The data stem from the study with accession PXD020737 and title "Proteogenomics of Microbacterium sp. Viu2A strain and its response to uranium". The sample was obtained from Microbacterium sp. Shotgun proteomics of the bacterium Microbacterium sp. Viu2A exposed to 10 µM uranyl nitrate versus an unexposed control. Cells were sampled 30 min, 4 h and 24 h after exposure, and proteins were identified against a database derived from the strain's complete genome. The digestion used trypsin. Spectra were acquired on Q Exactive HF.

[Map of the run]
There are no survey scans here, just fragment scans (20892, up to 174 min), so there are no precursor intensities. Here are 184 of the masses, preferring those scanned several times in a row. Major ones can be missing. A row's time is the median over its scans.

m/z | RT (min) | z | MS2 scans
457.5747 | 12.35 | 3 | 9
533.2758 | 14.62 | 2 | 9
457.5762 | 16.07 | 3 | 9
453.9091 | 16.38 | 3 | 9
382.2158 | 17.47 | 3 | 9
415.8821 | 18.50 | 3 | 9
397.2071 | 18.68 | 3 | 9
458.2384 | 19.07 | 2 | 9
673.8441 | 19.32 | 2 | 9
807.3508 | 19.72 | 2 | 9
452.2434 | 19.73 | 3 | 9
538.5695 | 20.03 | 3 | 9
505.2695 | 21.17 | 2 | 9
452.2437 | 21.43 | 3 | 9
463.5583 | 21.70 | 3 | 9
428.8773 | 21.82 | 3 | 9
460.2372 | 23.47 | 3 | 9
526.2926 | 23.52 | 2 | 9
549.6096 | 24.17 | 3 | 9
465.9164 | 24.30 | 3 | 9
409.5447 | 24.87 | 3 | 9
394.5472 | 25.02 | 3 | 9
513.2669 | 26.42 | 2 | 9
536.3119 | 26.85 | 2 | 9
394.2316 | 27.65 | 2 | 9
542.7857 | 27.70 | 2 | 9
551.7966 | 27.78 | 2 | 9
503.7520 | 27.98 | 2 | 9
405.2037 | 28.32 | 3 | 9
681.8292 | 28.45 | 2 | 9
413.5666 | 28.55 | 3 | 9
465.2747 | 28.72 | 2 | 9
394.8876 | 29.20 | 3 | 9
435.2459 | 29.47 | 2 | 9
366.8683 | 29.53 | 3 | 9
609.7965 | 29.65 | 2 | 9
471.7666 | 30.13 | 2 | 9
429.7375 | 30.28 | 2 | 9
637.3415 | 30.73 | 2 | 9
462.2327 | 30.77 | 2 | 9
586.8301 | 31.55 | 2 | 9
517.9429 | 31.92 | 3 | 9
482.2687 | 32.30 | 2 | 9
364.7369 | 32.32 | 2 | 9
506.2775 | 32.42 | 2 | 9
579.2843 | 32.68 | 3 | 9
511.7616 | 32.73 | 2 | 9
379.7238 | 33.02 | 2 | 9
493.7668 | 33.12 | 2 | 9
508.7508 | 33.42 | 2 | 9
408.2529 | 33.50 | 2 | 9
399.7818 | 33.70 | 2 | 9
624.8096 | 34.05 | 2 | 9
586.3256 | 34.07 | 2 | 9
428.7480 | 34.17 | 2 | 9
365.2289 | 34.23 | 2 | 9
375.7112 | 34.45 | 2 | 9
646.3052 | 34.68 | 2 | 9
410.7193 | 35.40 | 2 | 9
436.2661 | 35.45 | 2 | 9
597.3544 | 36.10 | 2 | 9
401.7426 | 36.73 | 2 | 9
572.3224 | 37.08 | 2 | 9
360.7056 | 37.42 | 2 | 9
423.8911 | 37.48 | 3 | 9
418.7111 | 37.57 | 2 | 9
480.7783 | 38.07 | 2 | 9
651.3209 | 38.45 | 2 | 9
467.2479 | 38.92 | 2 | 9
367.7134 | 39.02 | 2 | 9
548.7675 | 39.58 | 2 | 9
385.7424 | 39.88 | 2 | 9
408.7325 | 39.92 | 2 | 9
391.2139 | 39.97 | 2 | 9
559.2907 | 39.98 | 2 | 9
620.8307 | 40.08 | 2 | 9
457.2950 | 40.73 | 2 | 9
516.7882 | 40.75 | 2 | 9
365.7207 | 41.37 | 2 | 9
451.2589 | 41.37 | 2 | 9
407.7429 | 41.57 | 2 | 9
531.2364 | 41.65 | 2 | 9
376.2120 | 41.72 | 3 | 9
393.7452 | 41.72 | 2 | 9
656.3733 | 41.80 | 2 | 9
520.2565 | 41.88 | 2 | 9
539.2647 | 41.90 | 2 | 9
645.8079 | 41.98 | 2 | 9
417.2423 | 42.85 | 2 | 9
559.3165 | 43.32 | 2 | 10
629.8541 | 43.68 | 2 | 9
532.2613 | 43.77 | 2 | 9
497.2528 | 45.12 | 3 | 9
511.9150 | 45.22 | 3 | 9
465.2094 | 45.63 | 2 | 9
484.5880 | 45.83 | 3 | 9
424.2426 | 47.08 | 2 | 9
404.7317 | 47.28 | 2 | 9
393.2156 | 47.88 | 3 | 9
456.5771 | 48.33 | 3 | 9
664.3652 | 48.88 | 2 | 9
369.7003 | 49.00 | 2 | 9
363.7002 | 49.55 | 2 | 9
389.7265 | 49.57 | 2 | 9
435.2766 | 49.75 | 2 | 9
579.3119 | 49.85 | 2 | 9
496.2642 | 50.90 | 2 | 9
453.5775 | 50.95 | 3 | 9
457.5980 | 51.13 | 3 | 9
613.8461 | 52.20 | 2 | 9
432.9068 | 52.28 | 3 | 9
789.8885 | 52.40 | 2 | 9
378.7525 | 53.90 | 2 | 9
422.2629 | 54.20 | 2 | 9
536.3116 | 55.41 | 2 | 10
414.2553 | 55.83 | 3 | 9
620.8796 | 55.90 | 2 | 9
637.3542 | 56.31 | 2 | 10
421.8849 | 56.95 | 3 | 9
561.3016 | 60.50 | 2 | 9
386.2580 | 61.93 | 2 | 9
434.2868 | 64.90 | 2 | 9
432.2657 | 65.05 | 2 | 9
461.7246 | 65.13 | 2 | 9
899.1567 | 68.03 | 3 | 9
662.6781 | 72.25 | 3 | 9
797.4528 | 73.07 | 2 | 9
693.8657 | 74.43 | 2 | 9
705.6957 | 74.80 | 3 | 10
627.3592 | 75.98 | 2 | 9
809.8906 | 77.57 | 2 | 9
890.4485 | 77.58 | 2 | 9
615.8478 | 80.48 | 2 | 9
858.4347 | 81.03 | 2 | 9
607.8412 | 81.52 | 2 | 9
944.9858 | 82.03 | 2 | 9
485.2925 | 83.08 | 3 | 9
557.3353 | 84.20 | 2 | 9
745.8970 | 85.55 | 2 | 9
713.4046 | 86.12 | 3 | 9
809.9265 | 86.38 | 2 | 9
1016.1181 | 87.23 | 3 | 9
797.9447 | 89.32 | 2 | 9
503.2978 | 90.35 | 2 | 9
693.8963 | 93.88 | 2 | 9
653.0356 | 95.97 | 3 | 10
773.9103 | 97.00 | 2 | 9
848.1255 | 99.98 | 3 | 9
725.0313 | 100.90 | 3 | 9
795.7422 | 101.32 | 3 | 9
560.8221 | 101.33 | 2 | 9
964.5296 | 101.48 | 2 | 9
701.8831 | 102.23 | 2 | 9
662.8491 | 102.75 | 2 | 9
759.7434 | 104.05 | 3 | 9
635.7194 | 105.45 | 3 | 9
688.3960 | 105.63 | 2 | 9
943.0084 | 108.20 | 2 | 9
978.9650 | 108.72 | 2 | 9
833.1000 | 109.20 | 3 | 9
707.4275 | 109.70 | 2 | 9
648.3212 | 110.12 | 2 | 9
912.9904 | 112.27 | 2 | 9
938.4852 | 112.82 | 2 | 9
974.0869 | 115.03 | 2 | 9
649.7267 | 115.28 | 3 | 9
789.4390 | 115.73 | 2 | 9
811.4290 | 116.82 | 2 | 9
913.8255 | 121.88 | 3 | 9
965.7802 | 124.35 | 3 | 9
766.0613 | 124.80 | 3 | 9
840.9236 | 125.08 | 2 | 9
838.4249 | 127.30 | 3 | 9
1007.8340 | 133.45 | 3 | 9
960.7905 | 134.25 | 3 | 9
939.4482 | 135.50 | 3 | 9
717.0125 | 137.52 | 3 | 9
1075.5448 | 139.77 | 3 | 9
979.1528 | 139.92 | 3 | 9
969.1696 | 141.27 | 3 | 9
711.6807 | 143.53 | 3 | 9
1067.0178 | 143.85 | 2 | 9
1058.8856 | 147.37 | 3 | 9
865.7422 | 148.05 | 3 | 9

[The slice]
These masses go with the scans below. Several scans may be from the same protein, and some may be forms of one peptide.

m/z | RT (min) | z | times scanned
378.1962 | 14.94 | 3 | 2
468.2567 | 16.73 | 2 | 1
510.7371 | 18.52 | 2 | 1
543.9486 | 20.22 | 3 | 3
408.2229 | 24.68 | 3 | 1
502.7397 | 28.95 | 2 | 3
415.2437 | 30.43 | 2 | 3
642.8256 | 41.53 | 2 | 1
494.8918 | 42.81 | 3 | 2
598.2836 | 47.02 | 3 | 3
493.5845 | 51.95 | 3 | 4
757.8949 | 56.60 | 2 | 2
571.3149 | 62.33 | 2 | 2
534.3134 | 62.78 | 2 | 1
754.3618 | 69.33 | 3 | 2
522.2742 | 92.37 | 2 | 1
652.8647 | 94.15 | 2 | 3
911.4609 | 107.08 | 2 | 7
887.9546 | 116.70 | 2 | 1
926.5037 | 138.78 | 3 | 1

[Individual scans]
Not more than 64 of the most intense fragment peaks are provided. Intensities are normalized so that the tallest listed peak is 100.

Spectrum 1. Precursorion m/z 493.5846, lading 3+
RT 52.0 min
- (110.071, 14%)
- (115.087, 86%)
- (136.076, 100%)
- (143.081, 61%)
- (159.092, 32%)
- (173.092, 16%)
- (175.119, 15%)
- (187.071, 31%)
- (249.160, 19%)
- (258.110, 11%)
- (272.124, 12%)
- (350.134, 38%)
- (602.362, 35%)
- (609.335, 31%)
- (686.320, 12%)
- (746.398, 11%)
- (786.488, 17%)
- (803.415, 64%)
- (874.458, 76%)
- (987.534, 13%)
What each peak is:
- y1, 175.119
- y5, 609.335
- y6, 746.398
- y7, 803.415
- y8, 874.458
- y9, 987.534
- b2, 143.081
- a2, 115.087
- int. GE, 187.071
- int. AGE, 258.110
- int. GEY, 350.134
- immonium H, 110.071
- immonium Y, 136.076
Interpretation: AAGEYLAGHTSFVR
Conf.: secure

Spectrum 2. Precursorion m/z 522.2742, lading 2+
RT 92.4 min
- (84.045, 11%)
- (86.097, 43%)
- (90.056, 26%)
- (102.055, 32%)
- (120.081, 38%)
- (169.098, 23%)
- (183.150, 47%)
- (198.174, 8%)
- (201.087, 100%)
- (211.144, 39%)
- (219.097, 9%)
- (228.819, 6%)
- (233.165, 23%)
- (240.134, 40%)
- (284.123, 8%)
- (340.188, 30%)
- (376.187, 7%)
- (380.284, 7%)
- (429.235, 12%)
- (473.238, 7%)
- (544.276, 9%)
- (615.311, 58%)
What each peak is:
- y1, 90.056
- y2, 219.097
- y4, 429.235
- b3, 376.187
- b4, 473.238
- b5, 544.276
- b6, 615.311
- y2-H2O, 201.087
- a2, 233.165
- int. PA, 169.098
- int. PI-CO, 183.150
- int. PI, 211.144
- int. PAA, 240.134
- int. DPA, 284.123
- int. PIE, 340.188
- immonium E-H2O, 84.045
- immonium L/I, 86.097
- immonium E, 102.055
- immonium F, 120.081
Interpretation: FLDPAAPIEA
Conf.: secure

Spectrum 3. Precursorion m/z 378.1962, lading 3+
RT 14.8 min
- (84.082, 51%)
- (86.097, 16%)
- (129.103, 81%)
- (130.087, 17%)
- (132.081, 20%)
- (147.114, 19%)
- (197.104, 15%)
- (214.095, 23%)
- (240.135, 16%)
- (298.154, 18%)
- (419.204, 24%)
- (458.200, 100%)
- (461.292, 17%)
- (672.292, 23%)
What each peak is:
- y1, 147.114
- y3, 461.292
- b4, 458.200
- b6, 672.292
- y1-H2O, 129.103
- y1-NH3, 130.087
- b2-NH3, 197.104
- immonium K-NH3, 84.082
Interpretation: GREDVDWKK
Conf.: probable

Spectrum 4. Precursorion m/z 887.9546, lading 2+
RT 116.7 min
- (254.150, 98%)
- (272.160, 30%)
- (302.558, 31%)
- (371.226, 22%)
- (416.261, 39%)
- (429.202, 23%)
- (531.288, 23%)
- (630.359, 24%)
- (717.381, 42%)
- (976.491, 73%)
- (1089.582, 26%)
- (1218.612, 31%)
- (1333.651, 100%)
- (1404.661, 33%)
What each peak is:
- y3, 416.261
- y4, 531.288
- y5, 630.359
- y6, 717.381
- y8, 976.491
- y9, 1089.582
- y10, 1218.612
- y11, 1333.651
- y12, 1404.661
- b3, 272.160
- b4, 371.226
- b3-H2O, 254.150
Interpretation: ASLVADEIMQSVDQLR
Conf.: secure

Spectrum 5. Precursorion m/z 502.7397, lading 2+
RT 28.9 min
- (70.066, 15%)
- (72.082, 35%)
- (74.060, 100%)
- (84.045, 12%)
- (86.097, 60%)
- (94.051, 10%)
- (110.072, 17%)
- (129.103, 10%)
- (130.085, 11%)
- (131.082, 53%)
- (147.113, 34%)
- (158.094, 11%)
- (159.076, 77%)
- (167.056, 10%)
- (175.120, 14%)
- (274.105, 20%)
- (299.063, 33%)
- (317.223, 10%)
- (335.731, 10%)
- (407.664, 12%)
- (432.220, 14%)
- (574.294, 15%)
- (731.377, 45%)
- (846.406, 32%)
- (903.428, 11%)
What each peak is:
- y1, 147.113
- y3, 317.223
- y7, 731.377
- y8, 846.406
- y9, 903.428
- b2, 159.076
- b3, 274.105
- y1-H2O, 129.103
- y1-NH3, 130.085
- a1, 74.060
- a2, 131.082
- immonium P, 70.066
- immonium V, 72.082
- immonium E-H2O, 84.045
Interpretation: TGDGPMEAVK
Conf.: secure

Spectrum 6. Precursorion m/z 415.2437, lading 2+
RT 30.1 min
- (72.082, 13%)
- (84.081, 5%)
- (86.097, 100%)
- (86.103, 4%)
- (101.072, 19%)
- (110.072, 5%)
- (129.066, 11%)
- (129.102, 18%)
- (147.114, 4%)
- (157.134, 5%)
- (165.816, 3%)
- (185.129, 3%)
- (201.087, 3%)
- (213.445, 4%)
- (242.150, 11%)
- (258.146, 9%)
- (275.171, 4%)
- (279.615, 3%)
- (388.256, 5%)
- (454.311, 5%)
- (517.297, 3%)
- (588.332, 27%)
What each peak is:
- y1, 147.114
- y2, 275.171
- y3, 388.256
- y4, 517.297
- y5, 588.332
- b2, 129.066
- b3, 242.150
- y1-H2O, 129.102
- y2-NH3, 258.146
- a2, 101.072
- int. AI-CO, 157.134
- int. AI, 185.129
- int. AE, 201.087
- immonium K-NH3, 84.081
- immonium L/I, 86.097
Interpretation: GAIAELQK
Conf.: secure

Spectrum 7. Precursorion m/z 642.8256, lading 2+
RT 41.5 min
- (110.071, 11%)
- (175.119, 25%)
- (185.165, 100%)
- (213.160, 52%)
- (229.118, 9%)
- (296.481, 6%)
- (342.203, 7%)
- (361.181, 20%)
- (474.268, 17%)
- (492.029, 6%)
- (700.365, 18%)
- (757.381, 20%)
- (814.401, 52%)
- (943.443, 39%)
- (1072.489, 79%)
What each peak is:
- y1, 175.119
- y3, 361.181
- y4, 474.268
- y6, 700.365
- y7, 757.381
- y8, 814.401
- y9, 943.443
- y10, 1072.489
- b2, 213.160
- b3, 342.203
- a2, 185.165
- int. VE, 229.118
Interpretation: IVEEGGPELADR
Conf.: secure

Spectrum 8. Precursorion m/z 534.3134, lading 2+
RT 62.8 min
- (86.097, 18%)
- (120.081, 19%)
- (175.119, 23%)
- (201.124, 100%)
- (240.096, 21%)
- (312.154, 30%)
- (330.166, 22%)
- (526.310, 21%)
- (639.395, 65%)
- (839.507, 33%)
What each peak is:
- y1, 175.119
- y4, 526.310
- y5, 639.395
- y7, 839.507
- b3, 330.166
- b3-H2O, 312.154
- a2, 201.124
- immonium L/I, 86.097
Interpretation: DITVLTLHR
Conf.: secure

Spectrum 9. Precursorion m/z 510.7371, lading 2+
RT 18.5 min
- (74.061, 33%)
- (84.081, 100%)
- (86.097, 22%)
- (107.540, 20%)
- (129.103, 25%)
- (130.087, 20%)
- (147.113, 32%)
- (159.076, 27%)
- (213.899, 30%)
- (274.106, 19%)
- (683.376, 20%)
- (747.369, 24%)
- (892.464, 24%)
Against scan 5, the neutral mass is about 15.99 Da heavier. Shared peaks include scan 5's b2, b3 and y1. Moved by the same mass: scan 5's y7 to 747.369.
What each peak is:
- y1, 147.113
- y7, 747.369
- b2, 159.076
- b3, 274.106
- y1-H2O, 129.103
- y1-NH3, 130.087
- y7-CH4SO, 683.376
- a1, 74.061
- immonium K-NH3, 84.081
Interpretation: TGDGPM(ox)EAVK
Conf.: probable

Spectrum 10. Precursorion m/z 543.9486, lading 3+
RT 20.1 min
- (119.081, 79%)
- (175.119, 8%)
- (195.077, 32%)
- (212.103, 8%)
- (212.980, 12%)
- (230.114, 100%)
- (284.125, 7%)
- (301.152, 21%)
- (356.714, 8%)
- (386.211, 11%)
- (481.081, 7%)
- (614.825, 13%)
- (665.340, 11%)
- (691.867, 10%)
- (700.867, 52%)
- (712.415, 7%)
What each peak is:
- y1, 175.119
- y3, 386.211
- y6, 712.415
- y6 2+, 356.714
- y11 2+, 614.825
- y12 2+, 665.340
- y13 2+, 700.867
- b2, 230.114
- b3, 301.152
- y13-H2O 2+, 691.867
- b2-H2O, 212.103
- b3-NH3, 284.125
Interpretation: TQATTQATDAVRPNR
Conf.: probable

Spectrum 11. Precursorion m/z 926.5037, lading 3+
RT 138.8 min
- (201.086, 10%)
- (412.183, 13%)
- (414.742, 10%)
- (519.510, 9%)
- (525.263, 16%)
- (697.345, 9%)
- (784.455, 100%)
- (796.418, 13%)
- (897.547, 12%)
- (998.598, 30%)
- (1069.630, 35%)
What each peak is:
- y7, 784.455
- y8, 897.547
- y9, 998.598
- y10, 1069.630
- b6, 697.345
- b7, 796.418
- int. AE, 201.086
- int. PEAN, 412.183
- int. PEANI, 525.263
Interpretation: LTPEQQVGDSLAELGGLATLPEANIIK
Conf.: uncertain

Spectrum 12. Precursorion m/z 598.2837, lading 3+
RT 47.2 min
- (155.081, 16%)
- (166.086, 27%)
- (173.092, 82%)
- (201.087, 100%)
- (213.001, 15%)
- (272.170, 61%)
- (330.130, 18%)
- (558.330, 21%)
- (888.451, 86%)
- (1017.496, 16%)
What each peak is:
- y2, 272.170
- y5, 558.330
- y8, 888.451
- y9, 1017.496
- b2, 201.087
- b3, 330.130
- a2, 173.092
Interpretation: AEEFADLESQDTGKPR
Conf.: probable

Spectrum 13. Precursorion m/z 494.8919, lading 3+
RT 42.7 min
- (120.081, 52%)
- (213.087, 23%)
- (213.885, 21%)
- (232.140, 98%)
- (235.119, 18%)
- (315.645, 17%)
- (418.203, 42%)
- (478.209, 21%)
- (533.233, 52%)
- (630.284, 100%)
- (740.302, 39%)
What each peak is:
- y2, 232.140
- y4, 418.203
- y5, 533.233
- y6, 630.284
- y6 2+, 315.645
- b7, 740.302
- int. DP, 213.087
- int. PH, 235.119
- immonium F, 120.081
Interpretation: FDPHGDAIPDADGR
Conf.: probable

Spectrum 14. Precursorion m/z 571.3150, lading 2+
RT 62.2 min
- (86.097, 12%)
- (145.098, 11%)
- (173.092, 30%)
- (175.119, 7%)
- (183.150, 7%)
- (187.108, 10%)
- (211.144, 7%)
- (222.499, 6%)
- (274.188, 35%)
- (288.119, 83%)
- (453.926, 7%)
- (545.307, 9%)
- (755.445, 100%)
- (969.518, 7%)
What each peak is:
- y1, 175.119
- y2, 274.188
- y5, 545.307
- y7, 755.445
- b2, 173.092
- b3, 288.119
- a2, 145.098
- int. PI-CO, 183.150
- int. PI, 211.144
- immonium L/I, 86.097
Interpretation: TADVPIVGDVR
Conf.: secure

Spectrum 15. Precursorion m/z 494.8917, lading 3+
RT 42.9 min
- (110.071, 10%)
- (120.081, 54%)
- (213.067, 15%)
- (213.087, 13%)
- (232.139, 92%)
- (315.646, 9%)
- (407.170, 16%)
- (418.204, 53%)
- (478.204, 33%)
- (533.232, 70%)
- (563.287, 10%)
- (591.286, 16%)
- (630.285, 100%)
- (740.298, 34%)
The same precursor as scan 13 and at about the same time. The peaks in common include that scan's b7, y2, y4, y5, y6 and y6 2+.
What each peak is:
- y2, 232.139
- y4, 418.204
- y5, 533.232
- y6, 630.285
- y6 2+, 315.646
- b7, 740.298
- int. DP, 213.087
- int. DPHG, 407.170
- int. PHGDA, 478.204
- int. PHGDAI, 591.286
- immonium H, 110.071
- immonium F, 120.081
Interpretation: FDPHGDAIPDADGR
Conf.: probable

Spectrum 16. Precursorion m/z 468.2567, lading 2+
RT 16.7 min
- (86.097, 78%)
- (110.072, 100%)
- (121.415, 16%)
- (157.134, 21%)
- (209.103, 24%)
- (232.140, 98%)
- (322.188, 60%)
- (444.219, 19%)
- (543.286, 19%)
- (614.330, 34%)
What each peak is:
- y2, 232.140
- y4, 444.219
- y5, 543.286
- y6, 614.330
- b3, 322.188
- a2, 157.134
- int. HA, 209.103
- immonium L/I, 86.097
- immonium H, 110.072
Interpretation: ALHAVPDGR
Conf.: secure

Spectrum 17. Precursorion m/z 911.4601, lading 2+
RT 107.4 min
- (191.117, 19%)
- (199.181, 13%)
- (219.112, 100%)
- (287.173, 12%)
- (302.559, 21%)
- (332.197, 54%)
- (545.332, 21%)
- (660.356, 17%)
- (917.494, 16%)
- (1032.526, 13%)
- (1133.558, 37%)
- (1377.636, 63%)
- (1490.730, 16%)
What each peak is:
- y5, 545.332
- y6, 660.356
- y9, 917.494
- y10, 1032.526
- y11, 1133.558
- y13, 1377.636
- y14, 1490.730
- b2, 219.112
- b3, 332.197
- a2, 191.117
Interpretation: FAILDETDSGLDVDALK
Conf.: secure

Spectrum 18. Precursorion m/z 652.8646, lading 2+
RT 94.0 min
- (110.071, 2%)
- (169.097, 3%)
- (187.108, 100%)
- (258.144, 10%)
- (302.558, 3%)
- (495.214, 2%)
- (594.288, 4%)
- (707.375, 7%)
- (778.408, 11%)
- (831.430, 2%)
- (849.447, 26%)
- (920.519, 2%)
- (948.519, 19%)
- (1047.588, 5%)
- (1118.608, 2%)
What each peak is:
- y2, 187.108
- y3, 258.144
- b4, 495.214
- b5, 594.288
- b6, 707.375
- b7, 778.408
- b8, 849.447
- b9, 948.519
- b10, 1047.588
- b11, 1118.608
- y2-H2O, 169.097
- b8-H2O, 831.430
- a9, 920.519
- immonium H, 110.071
Interpretation: ELHDVLAAVVAPA
Conf.: secure

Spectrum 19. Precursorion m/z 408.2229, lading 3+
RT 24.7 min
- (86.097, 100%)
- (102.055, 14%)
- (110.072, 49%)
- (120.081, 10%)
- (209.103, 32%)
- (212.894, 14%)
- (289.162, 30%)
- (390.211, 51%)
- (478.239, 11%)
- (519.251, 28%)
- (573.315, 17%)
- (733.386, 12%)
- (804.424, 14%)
What each peak is:
- y3, 289.162
- y4, 390.211
- y5, 519.251
- y7, 733.386
- y8, 804.424
- b6-H2O, 573.315
- int. AH, 209.103
- int. PAHAT, 478.239
- immonium L/I, 86.097
- immonium E, 102.055
- immonium H, 110.072
Interpretation: LPAHATIETGGR
Conf.: probable

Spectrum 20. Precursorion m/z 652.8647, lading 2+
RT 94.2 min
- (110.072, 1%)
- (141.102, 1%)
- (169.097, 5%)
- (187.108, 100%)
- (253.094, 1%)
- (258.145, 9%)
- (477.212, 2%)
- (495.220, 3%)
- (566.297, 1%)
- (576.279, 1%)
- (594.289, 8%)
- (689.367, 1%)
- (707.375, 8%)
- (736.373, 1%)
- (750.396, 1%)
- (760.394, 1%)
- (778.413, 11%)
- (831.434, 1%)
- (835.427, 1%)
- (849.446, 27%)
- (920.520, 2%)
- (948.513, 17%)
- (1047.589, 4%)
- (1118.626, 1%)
The same precursor as scan 18 and at about the same time. The peaks in common include that scan's b6, b7, b8, b9, b10, b11, y2 and y3.
What each peak is:
- y2, 187.108
- y3, 258.145
- b4, 495.220
- b5, 594.289
- b6, 707.375
- b7, 778.413
- b8, 849.446
- b9, 948.513
- b10, 1047.589
- b11, 1118.626
- y2-H2O, 169.097
- b4-H2O, 477.212
- b5-H2O, 576.279
- b6-H2O, 689.367
- b7-H2O, 760.394
- b8-H2O, 831.434
- a5, 566.297
- a9, 920.520
- int. HD, 253.094
- immonium H, 110.072
Interpretation: ELHDVLAAVVAPA
Conf.: secure

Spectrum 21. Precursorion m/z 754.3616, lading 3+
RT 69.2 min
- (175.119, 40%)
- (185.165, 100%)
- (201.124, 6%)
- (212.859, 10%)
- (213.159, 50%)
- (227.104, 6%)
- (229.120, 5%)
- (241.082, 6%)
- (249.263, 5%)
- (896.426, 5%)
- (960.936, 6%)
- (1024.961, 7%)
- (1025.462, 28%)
What each peak is:
- y1, 175.119
- y3 2+, 227.104
- y18 2+, 1024.961
- b2, 213.159
- b17-NH3 2+, 896.426
- a2, 185.165
- int. VE-CO, 201.124
- int. VE, 229.120
Interpretation: IVEEGGPELADRLENEGYDR
Conf.: uncertain

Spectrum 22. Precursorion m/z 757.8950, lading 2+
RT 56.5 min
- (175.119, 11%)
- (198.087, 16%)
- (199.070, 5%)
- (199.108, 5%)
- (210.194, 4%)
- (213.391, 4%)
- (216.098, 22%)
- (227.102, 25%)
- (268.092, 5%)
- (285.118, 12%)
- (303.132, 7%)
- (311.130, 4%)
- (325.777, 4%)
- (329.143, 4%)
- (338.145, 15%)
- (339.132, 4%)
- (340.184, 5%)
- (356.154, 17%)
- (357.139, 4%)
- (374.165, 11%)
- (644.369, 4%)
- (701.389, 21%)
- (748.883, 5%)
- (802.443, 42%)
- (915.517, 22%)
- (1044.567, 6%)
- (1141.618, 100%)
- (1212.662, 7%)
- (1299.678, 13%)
What each peak is:
- y1, 175.119
- y6, 644.369
- y7, 701.389
- y8, 802.443
- y9, 915.517
- y10, 1044.567
- y11, 1141.618
- y12, 1212.662
- y13, 1299.678
- b2, 216.098
- b3, 303.132
- b4, 374.165
- b2-H2O, 198.087
- b2-NH3, 199.070
- b3-H2O, 285.118
- b4-H2O, 356.154
- b4-NH3, 357.139
- precursor-H2O 2+, 748.883
- int. PE-CO, 199.108
- int. PE, 227.102
- int. GAEA, 329.143
- int. PEI, 340.184
Interpretation: QSSAPEITGAEAVVR
Conf.: secure

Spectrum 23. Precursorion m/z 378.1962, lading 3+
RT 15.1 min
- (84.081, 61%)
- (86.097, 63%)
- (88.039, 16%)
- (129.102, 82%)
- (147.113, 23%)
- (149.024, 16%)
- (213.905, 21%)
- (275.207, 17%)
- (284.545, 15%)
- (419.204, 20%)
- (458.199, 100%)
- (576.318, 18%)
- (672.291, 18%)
The same precursor as scan 3 and at about the same time. Shared peaks include scan 3's b4, b6 and y1.
What each peak is:
- y1, 147.113
- y2, 275.207
- y4, 576.318
- b4, 458.199
- b6, 672.291
- y1-H2O, 129.102
- immonium K-NH3, 84.081
- immonium D, 88.039
Interpretation: GREDVDWKK
Conf.: secure

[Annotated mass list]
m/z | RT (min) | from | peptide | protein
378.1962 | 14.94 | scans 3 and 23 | GREDVDWKK | DNA repair ATPase (A0A4Y4B9R2)
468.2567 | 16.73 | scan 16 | ALHAVPDGR | DNA starvation/stationary phase protection protein (A0AAD3X3Y5)
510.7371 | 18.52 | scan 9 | TGDGPM(ox)EAVK | DUF3117 domain-containing protein (A0ACD4B2Q2)
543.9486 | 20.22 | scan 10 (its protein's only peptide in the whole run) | TQATTQATDAVRPNR | paaI (rests on one peptide)
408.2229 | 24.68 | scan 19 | LPAHATIETGGR | betB
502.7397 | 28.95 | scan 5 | TGDGPMEAVK | DUF3117 domain-containing protein (A0ACD4B2Q2)
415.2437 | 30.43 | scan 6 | GAIAELQK | Isocitrate dehydrogenase [NADP] (A0A4Y4B897)
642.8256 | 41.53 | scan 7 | IVEEGGPELADR | sufC
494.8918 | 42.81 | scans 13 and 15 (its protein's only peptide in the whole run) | FDPHGDAIPDADGR | Metal-dependent transcriptional regulator (A0ACD4B5F3) (rests on one peptide)
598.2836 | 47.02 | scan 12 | AEEFADLESQDTGKPR | betB
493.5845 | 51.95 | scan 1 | AAGEYLAGHTSFVR | betB
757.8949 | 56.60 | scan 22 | QSSAPEITGAEAVVR | Acetolactate synthase (A0AAJ5SGX7)
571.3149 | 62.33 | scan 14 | TADVPIVGDVR | Acetolactate synthase (A0AAJ5SGX7)
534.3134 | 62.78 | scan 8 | DITVLTLHR | RimK family alpha-L-glutamate ligase (A0ACD4BB04)
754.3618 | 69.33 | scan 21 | IVEEGGPELADRLENEGYDR (uncertain) | sufC, if the peptide is right
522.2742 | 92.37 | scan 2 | FLDPAAPIEA | sufC
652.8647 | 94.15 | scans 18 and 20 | ELHDVLAAVVAPA | DUF3117 domain-containing protein (A0ACD4B2Q2)
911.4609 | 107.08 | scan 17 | FAILDETDSGLDVDALK | sufC
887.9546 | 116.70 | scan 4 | ASLVADEIMQSVDQLR | betB
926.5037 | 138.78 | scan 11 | LTPEQQVGDSLAELGGLATLPEANIIK (uncertain) | Isocitrate dehydrogenase [NADP] (A0A4Y4B897), if the peptide is right

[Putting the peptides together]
- Scans 1, 4, 12 and 19: 4 peptides of Gamma-aminobutyraldehyde dehydrogenase (betB, A0A4Y4B6E3, Microbacterium maritypicum). These scans cover residues 88-119, 132-145 and 348-359 of its 483 residues.
- Scans 2, 7 and 17: 3 peptides of ABC transporter ATP-binding protein (sufC, A0A4Y4BCS2, Microbacterium maritypicum). These scans cover residues 168-184, 227-238 and 247-256 of its 256 residues. Scan 21 may belong here too.
- Scans 5, 9, 18 and 20: 2 peptides of DUF3117 domain-containing protein (NMQ05_11755, A0ACD4B2Q2, Microbacterium maritypicum). These scans cover residues 8-17 and 45-57 of its 57 residues.
- Scans 14 and 22: 2 peptides of Acetolactate synthase (PWF71_09400, A0AAJ5SGX7, Microbacterium maritypicum). These scans cover residues 16-30 and 331-341 of its 600 residues.